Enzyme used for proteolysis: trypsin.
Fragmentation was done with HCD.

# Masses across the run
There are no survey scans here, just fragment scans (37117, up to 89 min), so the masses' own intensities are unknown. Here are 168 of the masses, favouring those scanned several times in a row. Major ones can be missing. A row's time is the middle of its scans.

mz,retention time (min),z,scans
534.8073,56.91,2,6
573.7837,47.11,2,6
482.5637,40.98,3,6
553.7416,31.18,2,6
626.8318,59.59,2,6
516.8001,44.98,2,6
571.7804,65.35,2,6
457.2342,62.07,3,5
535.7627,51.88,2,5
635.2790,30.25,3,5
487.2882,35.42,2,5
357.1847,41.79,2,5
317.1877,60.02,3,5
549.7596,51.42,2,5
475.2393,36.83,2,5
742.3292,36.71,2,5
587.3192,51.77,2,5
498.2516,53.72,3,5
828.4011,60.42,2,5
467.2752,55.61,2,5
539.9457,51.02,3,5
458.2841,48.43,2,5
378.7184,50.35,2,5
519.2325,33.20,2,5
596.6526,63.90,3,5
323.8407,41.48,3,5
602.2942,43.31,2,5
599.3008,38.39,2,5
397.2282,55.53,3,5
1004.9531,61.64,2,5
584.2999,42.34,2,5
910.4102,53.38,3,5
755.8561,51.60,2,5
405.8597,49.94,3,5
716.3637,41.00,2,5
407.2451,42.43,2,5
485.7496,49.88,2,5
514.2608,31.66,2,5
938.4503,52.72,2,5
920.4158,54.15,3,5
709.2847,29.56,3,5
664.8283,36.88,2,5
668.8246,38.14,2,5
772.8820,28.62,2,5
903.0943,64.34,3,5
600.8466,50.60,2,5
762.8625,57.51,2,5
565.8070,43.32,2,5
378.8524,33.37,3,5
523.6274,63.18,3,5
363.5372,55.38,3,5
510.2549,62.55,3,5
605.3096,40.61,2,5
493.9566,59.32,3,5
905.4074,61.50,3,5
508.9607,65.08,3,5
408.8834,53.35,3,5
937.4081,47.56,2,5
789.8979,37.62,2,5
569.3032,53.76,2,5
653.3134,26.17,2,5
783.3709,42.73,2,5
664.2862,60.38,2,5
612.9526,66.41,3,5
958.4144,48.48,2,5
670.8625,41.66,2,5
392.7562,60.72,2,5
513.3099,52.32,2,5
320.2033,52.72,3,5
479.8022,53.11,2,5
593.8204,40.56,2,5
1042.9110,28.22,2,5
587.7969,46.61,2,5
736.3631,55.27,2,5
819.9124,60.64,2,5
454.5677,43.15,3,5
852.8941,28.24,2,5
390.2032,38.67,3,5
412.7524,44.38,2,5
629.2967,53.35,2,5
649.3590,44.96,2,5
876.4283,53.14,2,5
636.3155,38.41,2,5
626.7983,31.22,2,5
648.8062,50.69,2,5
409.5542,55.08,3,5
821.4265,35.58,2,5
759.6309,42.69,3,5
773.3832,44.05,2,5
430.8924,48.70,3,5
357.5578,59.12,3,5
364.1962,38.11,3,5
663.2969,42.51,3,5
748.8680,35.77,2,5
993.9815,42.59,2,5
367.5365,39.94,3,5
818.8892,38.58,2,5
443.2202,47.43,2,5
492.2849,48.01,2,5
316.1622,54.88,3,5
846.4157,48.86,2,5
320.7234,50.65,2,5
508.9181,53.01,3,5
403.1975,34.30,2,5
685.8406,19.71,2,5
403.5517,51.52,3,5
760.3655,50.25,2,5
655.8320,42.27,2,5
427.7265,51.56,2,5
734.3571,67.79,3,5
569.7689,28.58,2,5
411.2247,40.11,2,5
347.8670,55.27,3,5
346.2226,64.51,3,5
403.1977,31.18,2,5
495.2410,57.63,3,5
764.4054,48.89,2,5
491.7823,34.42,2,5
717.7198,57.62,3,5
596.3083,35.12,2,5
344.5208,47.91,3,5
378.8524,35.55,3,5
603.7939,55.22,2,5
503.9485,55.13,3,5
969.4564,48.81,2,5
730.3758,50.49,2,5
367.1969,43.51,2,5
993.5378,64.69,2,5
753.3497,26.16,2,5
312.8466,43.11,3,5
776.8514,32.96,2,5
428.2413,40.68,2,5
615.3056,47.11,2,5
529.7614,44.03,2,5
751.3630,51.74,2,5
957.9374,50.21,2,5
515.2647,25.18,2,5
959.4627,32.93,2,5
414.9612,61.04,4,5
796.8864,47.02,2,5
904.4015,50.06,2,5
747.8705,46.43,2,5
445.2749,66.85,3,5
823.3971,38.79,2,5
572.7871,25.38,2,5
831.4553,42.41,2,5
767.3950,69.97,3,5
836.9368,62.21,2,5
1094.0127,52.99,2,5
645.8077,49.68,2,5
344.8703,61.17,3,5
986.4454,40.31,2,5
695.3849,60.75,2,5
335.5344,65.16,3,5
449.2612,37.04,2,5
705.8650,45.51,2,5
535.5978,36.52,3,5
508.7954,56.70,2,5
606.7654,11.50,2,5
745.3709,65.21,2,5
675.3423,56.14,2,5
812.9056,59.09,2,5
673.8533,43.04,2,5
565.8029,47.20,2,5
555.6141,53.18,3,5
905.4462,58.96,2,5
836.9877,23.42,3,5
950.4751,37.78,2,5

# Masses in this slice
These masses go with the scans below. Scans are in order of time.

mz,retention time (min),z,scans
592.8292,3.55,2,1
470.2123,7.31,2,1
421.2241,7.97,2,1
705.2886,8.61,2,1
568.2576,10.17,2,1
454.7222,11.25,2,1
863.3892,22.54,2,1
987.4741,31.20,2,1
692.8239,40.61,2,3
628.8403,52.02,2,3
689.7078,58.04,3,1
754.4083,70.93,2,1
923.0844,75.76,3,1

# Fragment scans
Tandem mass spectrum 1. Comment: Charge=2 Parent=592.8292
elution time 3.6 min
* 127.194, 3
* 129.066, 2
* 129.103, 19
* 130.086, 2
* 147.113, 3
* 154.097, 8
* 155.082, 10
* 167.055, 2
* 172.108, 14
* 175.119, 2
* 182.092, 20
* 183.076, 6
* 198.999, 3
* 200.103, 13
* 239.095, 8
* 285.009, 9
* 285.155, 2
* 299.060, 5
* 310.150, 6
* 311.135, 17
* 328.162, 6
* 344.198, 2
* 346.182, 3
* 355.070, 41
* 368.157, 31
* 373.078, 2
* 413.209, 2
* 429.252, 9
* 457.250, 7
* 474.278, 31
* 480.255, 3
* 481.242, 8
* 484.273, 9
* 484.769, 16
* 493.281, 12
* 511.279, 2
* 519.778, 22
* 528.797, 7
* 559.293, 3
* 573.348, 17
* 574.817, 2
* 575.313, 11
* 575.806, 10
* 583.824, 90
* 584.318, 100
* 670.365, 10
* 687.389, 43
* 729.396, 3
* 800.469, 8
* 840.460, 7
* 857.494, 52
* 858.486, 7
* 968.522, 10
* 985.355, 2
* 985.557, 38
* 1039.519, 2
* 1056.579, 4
Ion assignments:
129.103: y1-H2O
130.086: y1-NH3
147.113: y1
172.108: a2
182.092: b2-H2O
183.076: b2-NH3
200.103: b2
285.155: int. GLN
310.150: b3-H2O
311.135: b3-NH3
328.162: b3
344.198: y6++
368.157: b4-NH3
429.252: y8++
457.250: y4-NH3
474.278: y4
480.255: b5-H2O
481.242: b5-NH3
484.769: y9-NH3++
493.281: y9++
519.778: b10++
528.797: y10++
573.348: y5
583.824: prec-H2O++
584.318: prec-NH3++
670.365: y6-NH3
687.389: y6
800.469: y7
840.460: y8-NH3
857.494: y8
968.522: y9-NH3
985.557: y9
1056.579: y10
Hits:
1. QAQGLNVGNRK: 99%

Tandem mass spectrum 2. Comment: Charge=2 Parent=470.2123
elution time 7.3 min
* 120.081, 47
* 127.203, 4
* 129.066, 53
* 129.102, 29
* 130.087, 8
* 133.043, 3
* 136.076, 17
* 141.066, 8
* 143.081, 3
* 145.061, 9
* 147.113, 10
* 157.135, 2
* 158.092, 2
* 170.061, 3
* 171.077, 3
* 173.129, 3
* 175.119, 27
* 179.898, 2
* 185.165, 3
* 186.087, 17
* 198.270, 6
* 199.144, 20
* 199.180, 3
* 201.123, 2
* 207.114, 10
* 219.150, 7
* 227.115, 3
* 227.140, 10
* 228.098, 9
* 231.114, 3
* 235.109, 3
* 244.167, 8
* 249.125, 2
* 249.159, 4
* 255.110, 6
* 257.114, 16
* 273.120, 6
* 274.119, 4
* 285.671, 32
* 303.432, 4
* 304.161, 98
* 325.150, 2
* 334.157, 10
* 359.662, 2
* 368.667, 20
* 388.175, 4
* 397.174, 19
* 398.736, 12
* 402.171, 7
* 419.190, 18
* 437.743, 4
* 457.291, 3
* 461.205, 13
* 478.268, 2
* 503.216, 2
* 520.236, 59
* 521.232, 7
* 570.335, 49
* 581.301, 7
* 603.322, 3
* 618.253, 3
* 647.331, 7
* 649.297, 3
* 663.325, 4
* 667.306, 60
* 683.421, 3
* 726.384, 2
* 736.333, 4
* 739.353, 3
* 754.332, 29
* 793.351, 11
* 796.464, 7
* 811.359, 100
Ion assignments:
120.081: Imm-F
129.066: b2
145.061: int. GS
158.092: a3
175.119: y1
186.087: b3
207.114: int. SF-CO
231.114: int. FT-H2O
235.109: int. SF
249.125: int. FT
255.110: b4-H2O
273.120: b4
304.161: y2
325.150: y5-H2O++
334.157: y5++
368.667: y6-H2O++
397.174: y7-H2O++
419.190: y3
461.205: prec-H2O++
520.236: y4
521.232: b6
618.253: b7-H2O
649.297: y5-H2O
667.306: y5
736.333: y6-H2O
754.332: y6
793.351: y7-H2O
811.359: y7
Hits:
1. GAGSFTDER: 99%

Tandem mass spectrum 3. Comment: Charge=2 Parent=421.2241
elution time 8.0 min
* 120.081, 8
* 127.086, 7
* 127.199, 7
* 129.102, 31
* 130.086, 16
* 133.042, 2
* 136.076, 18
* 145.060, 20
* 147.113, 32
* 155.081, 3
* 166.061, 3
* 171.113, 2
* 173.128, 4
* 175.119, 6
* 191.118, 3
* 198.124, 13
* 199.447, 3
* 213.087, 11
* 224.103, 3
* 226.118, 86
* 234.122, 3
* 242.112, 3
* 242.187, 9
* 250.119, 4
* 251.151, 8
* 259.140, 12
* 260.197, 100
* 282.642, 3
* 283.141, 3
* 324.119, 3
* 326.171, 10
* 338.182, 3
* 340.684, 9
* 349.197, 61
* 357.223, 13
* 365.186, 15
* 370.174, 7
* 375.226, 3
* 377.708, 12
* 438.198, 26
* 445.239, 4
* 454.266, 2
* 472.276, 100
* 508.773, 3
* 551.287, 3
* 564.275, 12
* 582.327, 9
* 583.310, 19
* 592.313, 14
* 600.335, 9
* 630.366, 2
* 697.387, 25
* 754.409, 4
Ion assignments:
127.086: int. GP-CO
129.102: y1-H2O
130.086: y1-NH3
145.060: b2
147.113: y1
155.081: int. GP
198.124: int. PQ-CO
213.087: int. PD
224.103: b3-H2O
226.118: int. PQ
242.112: b3
242.187: y2-H2O
260.197: y2
283.141: int. GPQ
326.171: int. PDL
340.684: y6-NH3++
349.197: y6++
370.174: b4
375.226: y3
377.708: y7++
438.198: int. PQPD
454.266: y4-H2O
472.276: y4
582.327: y5-H2O
583.310: y5-NH3
600.335: y5
697.387: y6
754.409: y7
Hits:
1. SGPQPDLK: 99%

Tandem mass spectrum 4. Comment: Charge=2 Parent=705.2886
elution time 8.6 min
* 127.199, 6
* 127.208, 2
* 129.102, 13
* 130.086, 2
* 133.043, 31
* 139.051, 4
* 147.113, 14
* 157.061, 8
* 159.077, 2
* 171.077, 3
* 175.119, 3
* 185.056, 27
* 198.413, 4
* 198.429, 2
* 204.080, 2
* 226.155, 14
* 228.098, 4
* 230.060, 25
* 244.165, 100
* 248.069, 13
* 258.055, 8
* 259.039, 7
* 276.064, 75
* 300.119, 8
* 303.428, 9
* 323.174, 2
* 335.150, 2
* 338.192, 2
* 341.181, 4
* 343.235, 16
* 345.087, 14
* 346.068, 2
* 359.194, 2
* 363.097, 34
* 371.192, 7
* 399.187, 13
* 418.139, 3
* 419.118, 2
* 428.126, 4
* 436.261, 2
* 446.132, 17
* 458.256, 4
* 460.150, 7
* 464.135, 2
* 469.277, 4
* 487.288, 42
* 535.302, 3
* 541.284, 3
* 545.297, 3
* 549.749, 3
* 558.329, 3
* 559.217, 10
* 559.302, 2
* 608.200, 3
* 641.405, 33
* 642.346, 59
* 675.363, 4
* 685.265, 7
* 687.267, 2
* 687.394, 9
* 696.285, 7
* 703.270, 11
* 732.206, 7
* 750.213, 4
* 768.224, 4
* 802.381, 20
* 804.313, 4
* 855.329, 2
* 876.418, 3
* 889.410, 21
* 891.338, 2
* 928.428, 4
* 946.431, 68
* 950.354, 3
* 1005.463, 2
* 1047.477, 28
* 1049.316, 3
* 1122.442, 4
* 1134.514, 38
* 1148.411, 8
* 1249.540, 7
Ion assignments:
129.102: y1-H2O
130.086: y1-NH3
133.043: a1
147.113: y1
159.077: int. TG
226.155: y2-H2O
244.165: y2
248.069: a2
258.055: b2-H2O
276.064: b2
300.119: int. PSD
343.235: y3
345.087: b3-H2O
363.097: b3
399.187: int. PSDV
446.132: b4-H2O
458.256: y4
460.150: int. C[Carbamidomethyl]PSD
545.297: y5
608.200: b6
642.346: y6
696.285: prec-H2O++
750.213: b7-H2O
768.224: b7
802.381: y7
889.410: y8
928.428: y9-H2O
946.431: y9
1047.477: y10
1049.316: b10-H2O
1134.514: y11
1148.411: b11-H2O
1249.540: y12
Hits:
1. C[Carbamidomethyl]DSTGSC[Carbamidomethyl]PSDVPK: 99%

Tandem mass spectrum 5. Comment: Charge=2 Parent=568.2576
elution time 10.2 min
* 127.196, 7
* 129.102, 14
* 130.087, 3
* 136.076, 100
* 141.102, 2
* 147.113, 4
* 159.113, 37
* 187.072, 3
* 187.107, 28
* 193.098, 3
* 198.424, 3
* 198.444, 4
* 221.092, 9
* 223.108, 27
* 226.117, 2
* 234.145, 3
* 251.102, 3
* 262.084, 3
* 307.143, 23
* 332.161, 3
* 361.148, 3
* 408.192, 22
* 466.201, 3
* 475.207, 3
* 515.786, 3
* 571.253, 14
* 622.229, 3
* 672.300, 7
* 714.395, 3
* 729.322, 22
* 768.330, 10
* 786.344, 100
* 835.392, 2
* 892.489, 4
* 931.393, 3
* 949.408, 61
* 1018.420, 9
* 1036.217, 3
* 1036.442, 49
Ion assignments:
129.102: y1-H2O
130.087: y1-NH3
136.076: Imm-Y
147.113: y1
159.113: a2
187.107: b2
193.098: int. YG-CO
221.092: int. YG
223.108: int. SY-CO
251.102: int. SY
262.084: int. TC[Carbamidomethyl]
307.143: y2
332.161: b3-H2O
408.192: y3
466.201: y8-H2O++
475.207: y8++
571.253: y4
672.300: y5
729.322: y6
768.330: y7-H2O
786.344: y7
931.393: y8-H2O
949.408: y8
1018.420: y9-H2O
1036.442: y9
Hits:
1. VSYGGTYTC[Carbamidomethyl]K: 99%

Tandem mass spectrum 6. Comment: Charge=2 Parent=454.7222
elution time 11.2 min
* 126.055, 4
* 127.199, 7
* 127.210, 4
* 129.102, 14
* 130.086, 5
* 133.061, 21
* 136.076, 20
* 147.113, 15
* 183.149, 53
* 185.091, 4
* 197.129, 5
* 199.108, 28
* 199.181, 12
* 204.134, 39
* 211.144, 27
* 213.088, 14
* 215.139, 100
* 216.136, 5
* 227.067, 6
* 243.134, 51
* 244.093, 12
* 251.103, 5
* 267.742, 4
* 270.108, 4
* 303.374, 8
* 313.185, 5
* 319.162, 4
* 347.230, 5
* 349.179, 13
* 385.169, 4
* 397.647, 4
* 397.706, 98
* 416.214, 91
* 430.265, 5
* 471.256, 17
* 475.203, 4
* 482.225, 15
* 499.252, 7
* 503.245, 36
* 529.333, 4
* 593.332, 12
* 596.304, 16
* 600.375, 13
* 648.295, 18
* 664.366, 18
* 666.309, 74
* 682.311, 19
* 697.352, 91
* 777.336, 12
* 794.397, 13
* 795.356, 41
Ion assignments:
129.102: y1-H2O
130.086: y1-NH3
136.076: Imm-Y
147.113: y1
185.091: int. SP
204.134: y2
213.088: int. PD
215.139: a2
243.134: b2
251.103: int. YS
270.108: int. PDG
319.162: y3
416.214: y4
503.245: y5
648.295: y6-H2O
666.309: y6
777.336: y7-H2O
795.356: y7
Hits:
1. LEYSPDGK: 99%

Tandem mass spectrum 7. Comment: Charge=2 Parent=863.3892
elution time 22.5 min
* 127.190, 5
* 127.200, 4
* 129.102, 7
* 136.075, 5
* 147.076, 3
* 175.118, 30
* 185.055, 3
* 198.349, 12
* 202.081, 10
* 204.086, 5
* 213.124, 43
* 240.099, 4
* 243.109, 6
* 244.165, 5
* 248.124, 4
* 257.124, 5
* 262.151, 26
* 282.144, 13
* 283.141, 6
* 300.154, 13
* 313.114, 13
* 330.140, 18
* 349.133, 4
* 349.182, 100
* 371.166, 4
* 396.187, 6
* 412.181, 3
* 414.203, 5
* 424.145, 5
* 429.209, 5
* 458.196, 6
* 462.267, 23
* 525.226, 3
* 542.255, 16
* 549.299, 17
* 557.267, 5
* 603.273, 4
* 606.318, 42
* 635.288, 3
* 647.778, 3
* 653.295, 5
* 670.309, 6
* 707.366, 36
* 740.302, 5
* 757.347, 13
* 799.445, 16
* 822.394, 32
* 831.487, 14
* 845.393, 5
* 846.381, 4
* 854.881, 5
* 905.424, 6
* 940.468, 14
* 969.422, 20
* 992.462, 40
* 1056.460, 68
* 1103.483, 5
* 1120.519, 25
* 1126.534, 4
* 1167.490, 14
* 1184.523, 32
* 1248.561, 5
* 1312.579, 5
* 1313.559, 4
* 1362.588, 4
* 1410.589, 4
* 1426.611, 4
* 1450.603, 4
Ion assignments:
175.118: y1
202.081: int. SN
213.124: b2
243.109: int. NQ
257.124: int. QQ
262.151: y2
282.144: b3-H2O
300.154: b3
330.140: int. SNQ
349.182: y3
371.166: int. NQQ
396.187: b4-H2O
414.203: b4
429.209: int. VSNQ
458.196: int. SNQQ
462.267: y4
525.226: b5-NH3
542.255: b5
549.299: y5
606.318: y6
653.295: b6-NH3
670.309: b6
707.366: y7
757.347: b7
822.394: y8
854.881: prec-NH3++
969.422: y9
992.462: y10-CH4SO
1056.460: y10
1120.519: y11-CH4SO
1167.490: y11-NH3
1184.523: y11
1312.579: y12
1426.611: y13
Hits:
1. [Acetyl]-AVSNQQSM[Oxidation]DTGSISSR: 99%

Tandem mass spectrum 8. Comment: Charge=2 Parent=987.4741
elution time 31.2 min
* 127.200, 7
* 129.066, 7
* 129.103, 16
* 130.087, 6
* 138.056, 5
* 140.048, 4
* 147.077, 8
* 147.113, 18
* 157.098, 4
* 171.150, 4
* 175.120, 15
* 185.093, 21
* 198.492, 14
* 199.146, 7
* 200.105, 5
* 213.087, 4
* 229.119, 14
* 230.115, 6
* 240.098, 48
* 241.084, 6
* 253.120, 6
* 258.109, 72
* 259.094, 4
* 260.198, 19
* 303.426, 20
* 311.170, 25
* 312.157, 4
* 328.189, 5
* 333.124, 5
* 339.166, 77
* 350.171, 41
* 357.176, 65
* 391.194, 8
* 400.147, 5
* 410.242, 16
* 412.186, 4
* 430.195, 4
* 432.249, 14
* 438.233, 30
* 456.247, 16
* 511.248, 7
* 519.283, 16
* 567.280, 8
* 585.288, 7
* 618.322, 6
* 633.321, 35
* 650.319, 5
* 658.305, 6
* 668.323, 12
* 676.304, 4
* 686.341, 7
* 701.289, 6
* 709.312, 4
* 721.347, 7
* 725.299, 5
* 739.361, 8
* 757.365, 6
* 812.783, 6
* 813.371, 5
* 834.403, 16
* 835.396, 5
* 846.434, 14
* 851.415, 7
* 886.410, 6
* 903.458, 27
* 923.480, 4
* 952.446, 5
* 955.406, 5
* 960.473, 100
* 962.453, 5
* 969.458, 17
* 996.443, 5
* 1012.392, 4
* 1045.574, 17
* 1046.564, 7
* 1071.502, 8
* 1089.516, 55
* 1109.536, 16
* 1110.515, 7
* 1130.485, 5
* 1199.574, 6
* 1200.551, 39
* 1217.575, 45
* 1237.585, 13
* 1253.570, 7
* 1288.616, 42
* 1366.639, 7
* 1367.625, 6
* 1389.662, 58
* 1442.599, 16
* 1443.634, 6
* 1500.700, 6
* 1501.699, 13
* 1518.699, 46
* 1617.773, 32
Ion assignments:
129.103: y1-H2O
130.087: y1-NH3
147.113: y1
157.098: int. GV
171.150: int. VV-CO
199.146: int. VV
200.105: int. AQ
229.119: int. VE
230.115: a2
240.098: b2-H2O
241.084: b2-NH3
258.109: b2
260.198: y2
328.189: int. VVE
339.166: b3-H2O
357.176: b3
430.195: int. ETAQ
432.249: y4
438.233: b4-H2O
456.247: b4
519.283: y5
567.280: b5-H2O
585.288: b5
633.321: y6
668.323: b6-H2O
686.341: b6
739.361: b7-H2O
757.365: b7
846.434: y9
903.458: y10
960.473: y11
1071.502: b10
1089.516: y12
1110.515: b11-H2O
1199.574: y13-H2O
1200.551: y13-NH3
1217.575: y13
1288.616: y14
1389.662: y15
1500.700: y16-H2O
1501.699: y16-NH3
1518.699: y16
1617.773: y17
Hits:
1. EQVVETAQEGGGGVNSGDIK: 99%

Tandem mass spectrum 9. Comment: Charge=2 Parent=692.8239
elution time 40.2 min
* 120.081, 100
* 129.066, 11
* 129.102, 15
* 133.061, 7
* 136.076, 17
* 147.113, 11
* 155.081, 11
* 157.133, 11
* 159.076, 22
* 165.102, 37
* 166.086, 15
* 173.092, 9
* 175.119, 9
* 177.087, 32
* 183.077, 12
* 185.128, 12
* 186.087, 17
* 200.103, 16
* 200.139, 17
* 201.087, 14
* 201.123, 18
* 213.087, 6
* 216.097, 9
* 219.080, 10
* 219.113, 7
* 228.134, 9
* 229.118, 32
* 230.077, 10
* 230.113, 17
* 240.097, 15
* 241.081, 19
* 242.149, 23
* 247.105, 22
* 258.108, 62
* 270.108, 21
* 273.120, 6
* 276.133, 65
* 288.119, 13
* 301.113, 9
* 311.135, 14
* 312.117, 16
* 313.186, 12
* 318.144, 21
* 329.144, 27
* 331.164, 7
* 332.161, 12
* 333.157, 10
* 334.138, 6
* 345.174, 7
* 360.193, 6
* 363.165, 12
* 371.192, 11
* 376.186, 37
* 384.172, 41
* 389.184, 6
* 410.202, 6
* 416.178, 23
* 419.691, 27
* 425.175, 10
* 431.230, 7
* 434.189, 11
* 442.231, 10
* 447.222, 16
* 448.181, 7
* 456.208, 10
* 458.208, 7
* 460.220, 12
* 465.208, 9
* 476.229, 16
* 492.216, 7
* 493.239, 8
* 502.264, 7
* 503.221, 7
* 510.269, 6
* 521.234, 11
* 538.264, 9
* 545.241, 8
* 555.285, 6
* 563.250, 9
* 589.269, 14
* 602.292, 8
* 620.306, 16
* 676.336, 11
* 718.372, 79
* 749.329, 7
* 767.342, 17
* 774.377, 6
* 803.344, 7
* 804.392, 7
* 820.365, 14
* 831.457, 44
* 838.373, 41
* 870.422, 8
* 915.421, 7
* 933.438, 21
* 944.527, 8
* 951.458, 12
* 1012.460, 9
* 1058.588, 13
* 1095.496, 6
Ion assignments:
120.081: Imm-F
159.076: y2-H2O
177.087: y2
276.133: b2
288.119: y3-H2O
311.135: int. QEA-H2O
313.186: int. ALQ
329.144: int. QEA
332.161: int. M[Oxidation]AL
345.174: int. SSAV
363.165: b3
371.192: int. LQE
389.184: int. AVM[Oxidation]A
416.178: y4-H2O
431.230: int. VM[Oxidation]AL
434.189: y4
442.231: int. ALQE
460.220: int. M[Oxidation]ALQ
493.239: a5
503.221: b5-H2O
521.234: b5
602.292: b6-H2O
620.306: b6
749.329: b7-H2O
767.342: b7
774.377: b8-CH4SO
820.365: b8-H2O
838.373: b8
951.458: b9
Hits:
1. FQSSAVM[Oxidation]ALQEAS: 99%

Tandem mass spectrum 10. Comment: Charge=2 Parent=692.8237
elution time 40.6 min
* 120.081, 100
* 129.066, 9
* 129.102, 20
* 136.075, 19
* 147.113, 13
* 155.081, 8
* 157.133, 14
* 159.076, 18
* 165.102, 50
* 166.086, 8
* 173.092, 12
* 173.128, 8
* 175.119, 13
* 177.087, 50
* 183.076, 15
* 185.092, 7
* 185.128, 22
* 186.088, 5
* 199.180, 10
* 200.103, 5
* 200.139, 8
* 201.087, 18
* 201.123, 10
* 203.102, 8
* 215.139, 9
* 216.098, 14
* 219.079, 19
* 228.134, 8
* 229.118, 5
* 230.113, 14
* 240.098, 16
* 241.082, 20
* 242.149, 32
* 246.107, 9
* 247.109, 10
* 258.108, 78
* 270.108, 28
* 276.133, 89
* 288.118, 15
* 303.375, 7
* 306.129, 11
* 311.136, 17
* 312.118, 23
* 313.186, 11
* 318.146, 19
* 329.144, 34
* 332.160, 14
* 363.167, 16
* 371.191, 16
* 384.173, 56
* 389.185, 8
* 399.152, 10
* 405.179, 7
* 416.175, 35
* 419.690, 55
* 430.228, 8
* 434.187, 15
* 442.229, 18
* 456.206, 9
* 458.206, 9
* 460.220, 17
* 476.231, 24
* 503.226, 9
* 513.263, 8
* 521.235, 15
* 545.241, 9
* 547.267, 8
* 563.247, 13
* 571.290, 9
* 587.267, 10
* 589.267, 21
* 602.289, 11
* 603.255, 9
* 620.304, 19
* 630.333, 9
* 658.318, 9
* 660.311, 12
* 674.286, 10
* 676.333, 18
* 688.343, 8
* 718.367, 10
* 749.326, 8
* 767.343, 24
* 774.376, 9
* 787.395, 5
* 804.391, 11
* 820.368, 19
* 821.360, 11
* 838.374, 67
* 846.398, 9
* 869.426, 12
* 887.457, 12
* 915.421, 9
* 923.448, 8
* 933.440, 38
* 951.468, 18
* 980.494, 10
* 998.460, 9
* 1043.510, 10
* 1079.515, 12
Same precursor as scan 9 and at about the same time. Shared peaks include scan 9's b3, b5, b6, b7, b8, b9, y2 and y4.
Ion assignments:
120.081: Imm-F
159.076: y2-H2O
177.087: y2
246.107: int. SSA
276.133: b2
288.118: y3-H2O
306.129: y3
311.136: int. QEA-H2O
313.186: int. ALQ
318.146: int. AVM[Oxidation]
329.144: int. QEA
363.167: b3
371.191: int. LQE
389.185: int. AVM[Oxidation]A
405.179: int. SAVM[Oxidation]
416.175: y4-H2O
434.187: y4
442.229: int. ALQE
460.220: int. M[Oxidation]ALQ
503.226: b5-H2O
521.235: b5
547.267: y5
602.289: b6-H2O
620.304: b6
749.326: b7-H2O
767.343: b7
774.376: b8-CH4SO
820.368: b8-H2O
838.374: b8
846.398: y8-H2O
887.457: b9-CH4SO
933.440: b9-H2O
951.468: b9
1079.515: b10
Hits:
1. FQSSAVM[Oxidation]ALQEAS: 99%

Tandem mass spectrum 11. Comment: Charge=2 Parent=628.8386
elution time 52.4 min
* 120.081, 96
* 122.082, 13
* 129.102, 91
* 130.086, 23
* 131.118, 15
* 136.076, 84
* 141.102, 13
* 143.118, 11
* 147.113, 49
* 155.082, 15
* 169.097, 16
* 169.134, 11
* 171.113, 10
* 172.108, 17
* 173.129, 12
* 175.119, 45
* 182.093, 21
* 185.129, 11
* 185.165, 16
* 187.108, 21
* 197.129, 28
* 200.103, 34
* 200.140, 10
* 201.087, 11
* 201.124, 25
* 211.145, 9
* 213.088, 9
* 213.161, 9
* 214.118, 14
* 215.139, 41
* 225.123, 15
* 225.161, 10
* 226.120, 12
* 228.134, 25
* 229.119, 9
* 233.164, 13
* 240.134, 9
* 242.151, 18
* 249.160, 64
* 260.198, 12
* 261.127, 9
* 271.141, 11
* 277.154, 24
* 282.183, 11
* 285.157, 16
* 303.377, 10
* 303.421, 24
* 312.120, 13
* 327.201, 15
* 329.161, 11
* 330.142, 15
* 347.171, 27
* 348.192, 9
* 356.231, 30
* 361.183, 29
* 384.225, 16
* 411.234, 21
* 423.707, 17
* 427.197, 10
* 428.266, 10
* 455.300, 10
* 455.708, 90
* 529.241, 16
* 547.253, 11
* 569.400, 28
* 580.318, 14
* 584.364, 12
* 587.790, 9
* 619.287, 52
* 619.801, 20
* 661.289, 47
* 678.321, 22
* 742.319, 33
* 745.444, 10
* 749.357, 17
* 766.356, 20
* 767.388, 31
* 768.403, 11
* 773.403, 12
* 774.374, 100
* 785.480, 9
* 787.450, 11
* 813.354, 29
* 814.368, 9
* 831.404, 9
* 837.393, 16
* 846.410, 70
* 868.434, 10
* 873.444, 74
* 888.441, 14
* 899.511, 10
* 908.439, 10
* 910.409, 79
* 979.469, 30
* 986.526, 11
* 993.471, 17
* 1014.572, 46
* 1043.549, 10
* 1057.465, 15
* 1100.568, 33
Ion assignments:
129.102: a2
175.119: y1
214.118: b3
228.134: int. GGL
271.141: b4
327.201: int. VIN
356.231: a5
361.183: y3
384.225: b5
529.241: y5-H2O
547.253: y5
661.289: y6
774.374: y7
873.444: y8
986.526: y9
1043.549: y10
1100.568: y11
Hits:
1. GVGGLVINADGER: 90%

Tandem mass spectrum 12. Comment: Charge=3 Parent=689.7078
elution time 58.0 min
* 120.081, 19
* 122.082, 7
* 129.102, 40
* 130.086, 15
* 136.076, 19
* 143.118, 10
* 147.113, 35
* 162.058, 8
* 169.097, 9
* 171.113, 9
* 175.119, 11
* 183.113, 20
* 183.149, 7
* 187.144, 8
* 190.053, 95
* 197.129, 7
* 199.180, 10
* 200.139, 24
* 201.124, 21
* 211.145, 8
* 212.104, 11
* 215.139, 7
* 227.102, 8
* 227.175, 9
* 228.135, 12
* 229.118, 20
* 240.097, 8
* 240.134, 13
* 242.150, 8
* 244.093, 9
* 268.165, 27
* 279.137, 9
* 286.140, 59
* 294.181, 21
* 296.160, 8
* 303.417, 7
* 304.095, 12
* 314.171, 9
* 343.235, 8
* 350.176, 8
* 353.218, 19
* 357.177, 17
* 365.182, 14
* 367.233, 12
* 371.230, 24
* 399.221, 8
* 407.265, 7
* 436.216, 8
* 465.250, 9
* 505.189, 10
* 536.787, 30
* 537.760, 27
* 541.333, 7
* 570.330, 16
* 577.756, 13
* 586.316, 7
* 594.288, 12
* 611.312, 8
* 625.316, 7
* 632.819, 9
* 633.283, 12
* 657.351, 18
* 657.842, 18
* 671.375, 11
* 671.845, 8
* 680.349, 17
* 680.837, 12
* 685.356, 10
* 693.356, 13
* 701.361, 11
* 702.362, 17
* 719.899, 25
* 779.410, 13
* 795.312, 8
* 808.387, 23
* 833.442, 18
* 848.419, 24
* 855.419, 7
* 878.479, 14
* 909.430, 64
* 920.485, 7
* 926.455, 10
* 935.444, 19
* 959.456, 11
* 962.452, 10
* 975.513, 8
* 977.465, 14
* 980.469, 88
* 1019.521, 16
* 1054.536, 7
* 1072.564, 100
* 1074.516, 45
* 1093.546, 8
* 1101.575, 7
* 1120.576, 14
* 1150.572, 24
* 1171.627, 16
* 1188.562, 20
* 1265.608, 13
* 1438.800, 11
Ion assignments:
129.102: y1-H2O
130.086: y1-NH3
147.113: y1
200.139: a2
201.124: y2-NH3
228.135: b2
240.134: int. APA
268.165: int. PAV
367.233: int. PAVV
536.787: y11++
570.330: y6-H2O
586.316: y12++
611.312: b7-H2O
671.375: y14++
719.899: y15++
779.410: b9-H2O
878.479: b10-H2O
920.485: y20++
975.513: y10
1072.564: y11
1171.627: y12
1438.800: y15
Hits:
1. QVATASAPAVVPSGDKIGEAAK: 90%

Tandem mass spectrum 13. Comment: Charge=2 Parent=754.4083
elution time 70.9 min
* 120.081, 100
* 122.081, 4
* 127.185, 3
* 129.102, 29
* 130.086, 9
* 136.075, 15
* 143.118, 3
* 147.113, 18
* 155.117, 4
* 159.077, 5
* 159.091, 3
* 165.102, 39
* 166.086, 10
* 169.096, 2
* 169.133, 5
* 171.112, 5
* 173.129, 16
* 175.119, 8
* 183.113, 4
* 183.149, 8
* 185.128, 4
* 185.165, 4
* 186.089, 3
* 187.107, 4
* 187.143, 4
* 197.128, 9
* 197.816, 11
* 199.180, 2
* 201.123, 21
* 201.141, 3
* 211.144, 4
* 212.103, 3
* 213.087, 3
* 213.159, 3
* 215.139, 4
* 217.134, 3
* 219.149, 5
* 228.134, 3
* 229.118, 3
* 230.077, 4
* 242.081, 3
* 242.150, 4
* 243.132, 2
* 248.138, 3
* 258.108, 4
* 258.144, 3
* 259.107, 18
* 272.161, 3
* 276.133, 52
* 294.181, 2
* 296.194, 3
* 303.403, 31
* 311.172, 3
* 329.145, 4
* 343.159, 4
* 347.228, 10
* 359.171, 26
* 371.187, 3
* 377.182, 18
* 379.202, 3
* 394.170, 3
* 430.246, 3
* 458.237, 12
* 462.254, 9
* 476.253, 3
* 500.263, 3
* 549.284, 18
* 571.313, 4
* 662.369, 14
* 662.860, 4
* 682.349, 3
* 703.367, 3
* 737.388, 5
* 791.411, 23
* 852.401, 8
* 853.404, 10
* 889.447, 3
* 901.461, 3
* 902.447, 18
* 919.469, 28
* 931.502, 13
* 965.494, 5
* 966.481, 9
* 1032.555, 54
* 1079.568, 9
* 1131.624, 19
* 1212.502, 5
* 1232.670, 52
Ion assignments:
120.081: Imm-F
129.102: y1-H2O
130.086: y1-NH3
147.113: y1
173.129: int. TV-CO
183.113: int. TV-H2O
185.165: int. VL-CO
201.123: int. TV
213.159: int. VL
215.139: int. EI-CO
242.150: int. LQ
243.132: int. EI
248.138: a2
258.108: int. QE
259.107: b2-NH3
276.133: b2
347.228: y3
359.171: b3-H2O
377.182: b3
458.237: b4-H2O
462.254: y4
476.253: b4
549.284: y5
662.369: y6
791.411: y7
901.461: y8-H2O
902.447: y8-NH3
919.469: y8
1032.555: y9
1131.624: y10
1232.670: y11
Hits:
1. FQTVLQEISDSIK: 99%

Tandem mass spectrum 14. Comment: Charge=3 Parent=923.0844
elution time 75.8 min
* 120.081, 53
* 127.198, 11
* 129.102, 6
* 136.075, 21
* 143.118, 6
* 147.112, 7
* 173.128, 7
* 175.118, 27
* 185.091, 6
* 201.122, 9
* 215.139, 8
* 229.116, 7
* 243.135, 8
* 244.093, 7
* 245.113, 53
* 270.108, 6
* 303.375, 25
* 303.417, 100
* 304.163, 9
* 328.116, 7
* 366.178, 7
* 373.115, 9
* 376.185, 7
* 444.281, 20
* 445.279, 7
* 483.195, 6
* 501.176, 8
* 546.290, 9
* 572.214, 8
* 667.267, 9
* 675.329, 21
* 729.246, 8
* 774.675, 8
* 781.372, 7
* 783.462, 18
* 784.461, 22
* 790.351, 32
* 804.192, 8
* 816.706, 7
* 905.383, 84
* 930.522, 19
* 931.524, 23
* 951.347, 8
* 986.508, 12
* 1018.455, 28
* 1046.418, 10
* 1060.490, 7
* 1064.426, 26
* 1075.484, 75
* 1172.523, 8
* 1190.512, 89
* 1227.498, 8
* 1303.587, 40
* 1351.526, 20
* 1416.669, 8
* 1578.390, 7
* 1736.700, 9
Ion assignments:
120.081: Imm-F
175.118: y1
185.091: int. PS
201.122: int. LD-CO
215.139: int. EL-CO
229.116: int. LD
243.135: int. EL
244.093: b3
304.163: y2
373.115: b4-H2O
546.290: y4
675.329: y5
729.246: b8-H2O
790.351: y6
905.383: y7
951.347: b10
1018.455: y8
1046.418: b11-H2O
1064.426: b11
1075.484: y9
1172.523: y10-H2O
1190.512: y10
1303.587: y11
1351.526: b14
1416.669: y12
Hits:
1. EGGM[Oxidation]GPSDFGLGTELLDGIDDEELER: 99%

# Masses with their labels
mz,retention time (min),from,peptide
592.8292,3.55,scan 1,QAQGLNVGNRK
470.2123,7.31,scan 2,GAGSFTDER
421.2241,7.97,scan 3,SGPQPDLK
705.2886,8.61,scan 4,C[Carbamidomethyl]DSTGSC[Carbamidomethyl]PSDVPK
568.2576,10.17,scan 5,VSYGGTYTC[Carbamidomethyl]K
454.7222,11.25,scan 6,LEYSPDGK
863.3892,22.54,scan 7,[Acetyl]-AVSNQQSM[Oxidation]DTGSISSR
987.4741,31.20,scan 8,EQVVETAQEGGGGVNSGDIK
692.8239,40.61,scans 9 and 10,FQSSAVM[Oxidation]ALQEAS
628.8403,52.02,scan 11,GVGGLVINADGER
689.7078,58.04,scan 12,QVATASAPAVVPSGDKIGEAAK
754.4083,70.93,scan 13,FQTVLQEISDSIK
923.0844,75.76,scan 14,EGGM[Oxidation]GPSDFGLGTELLDGIDDEELER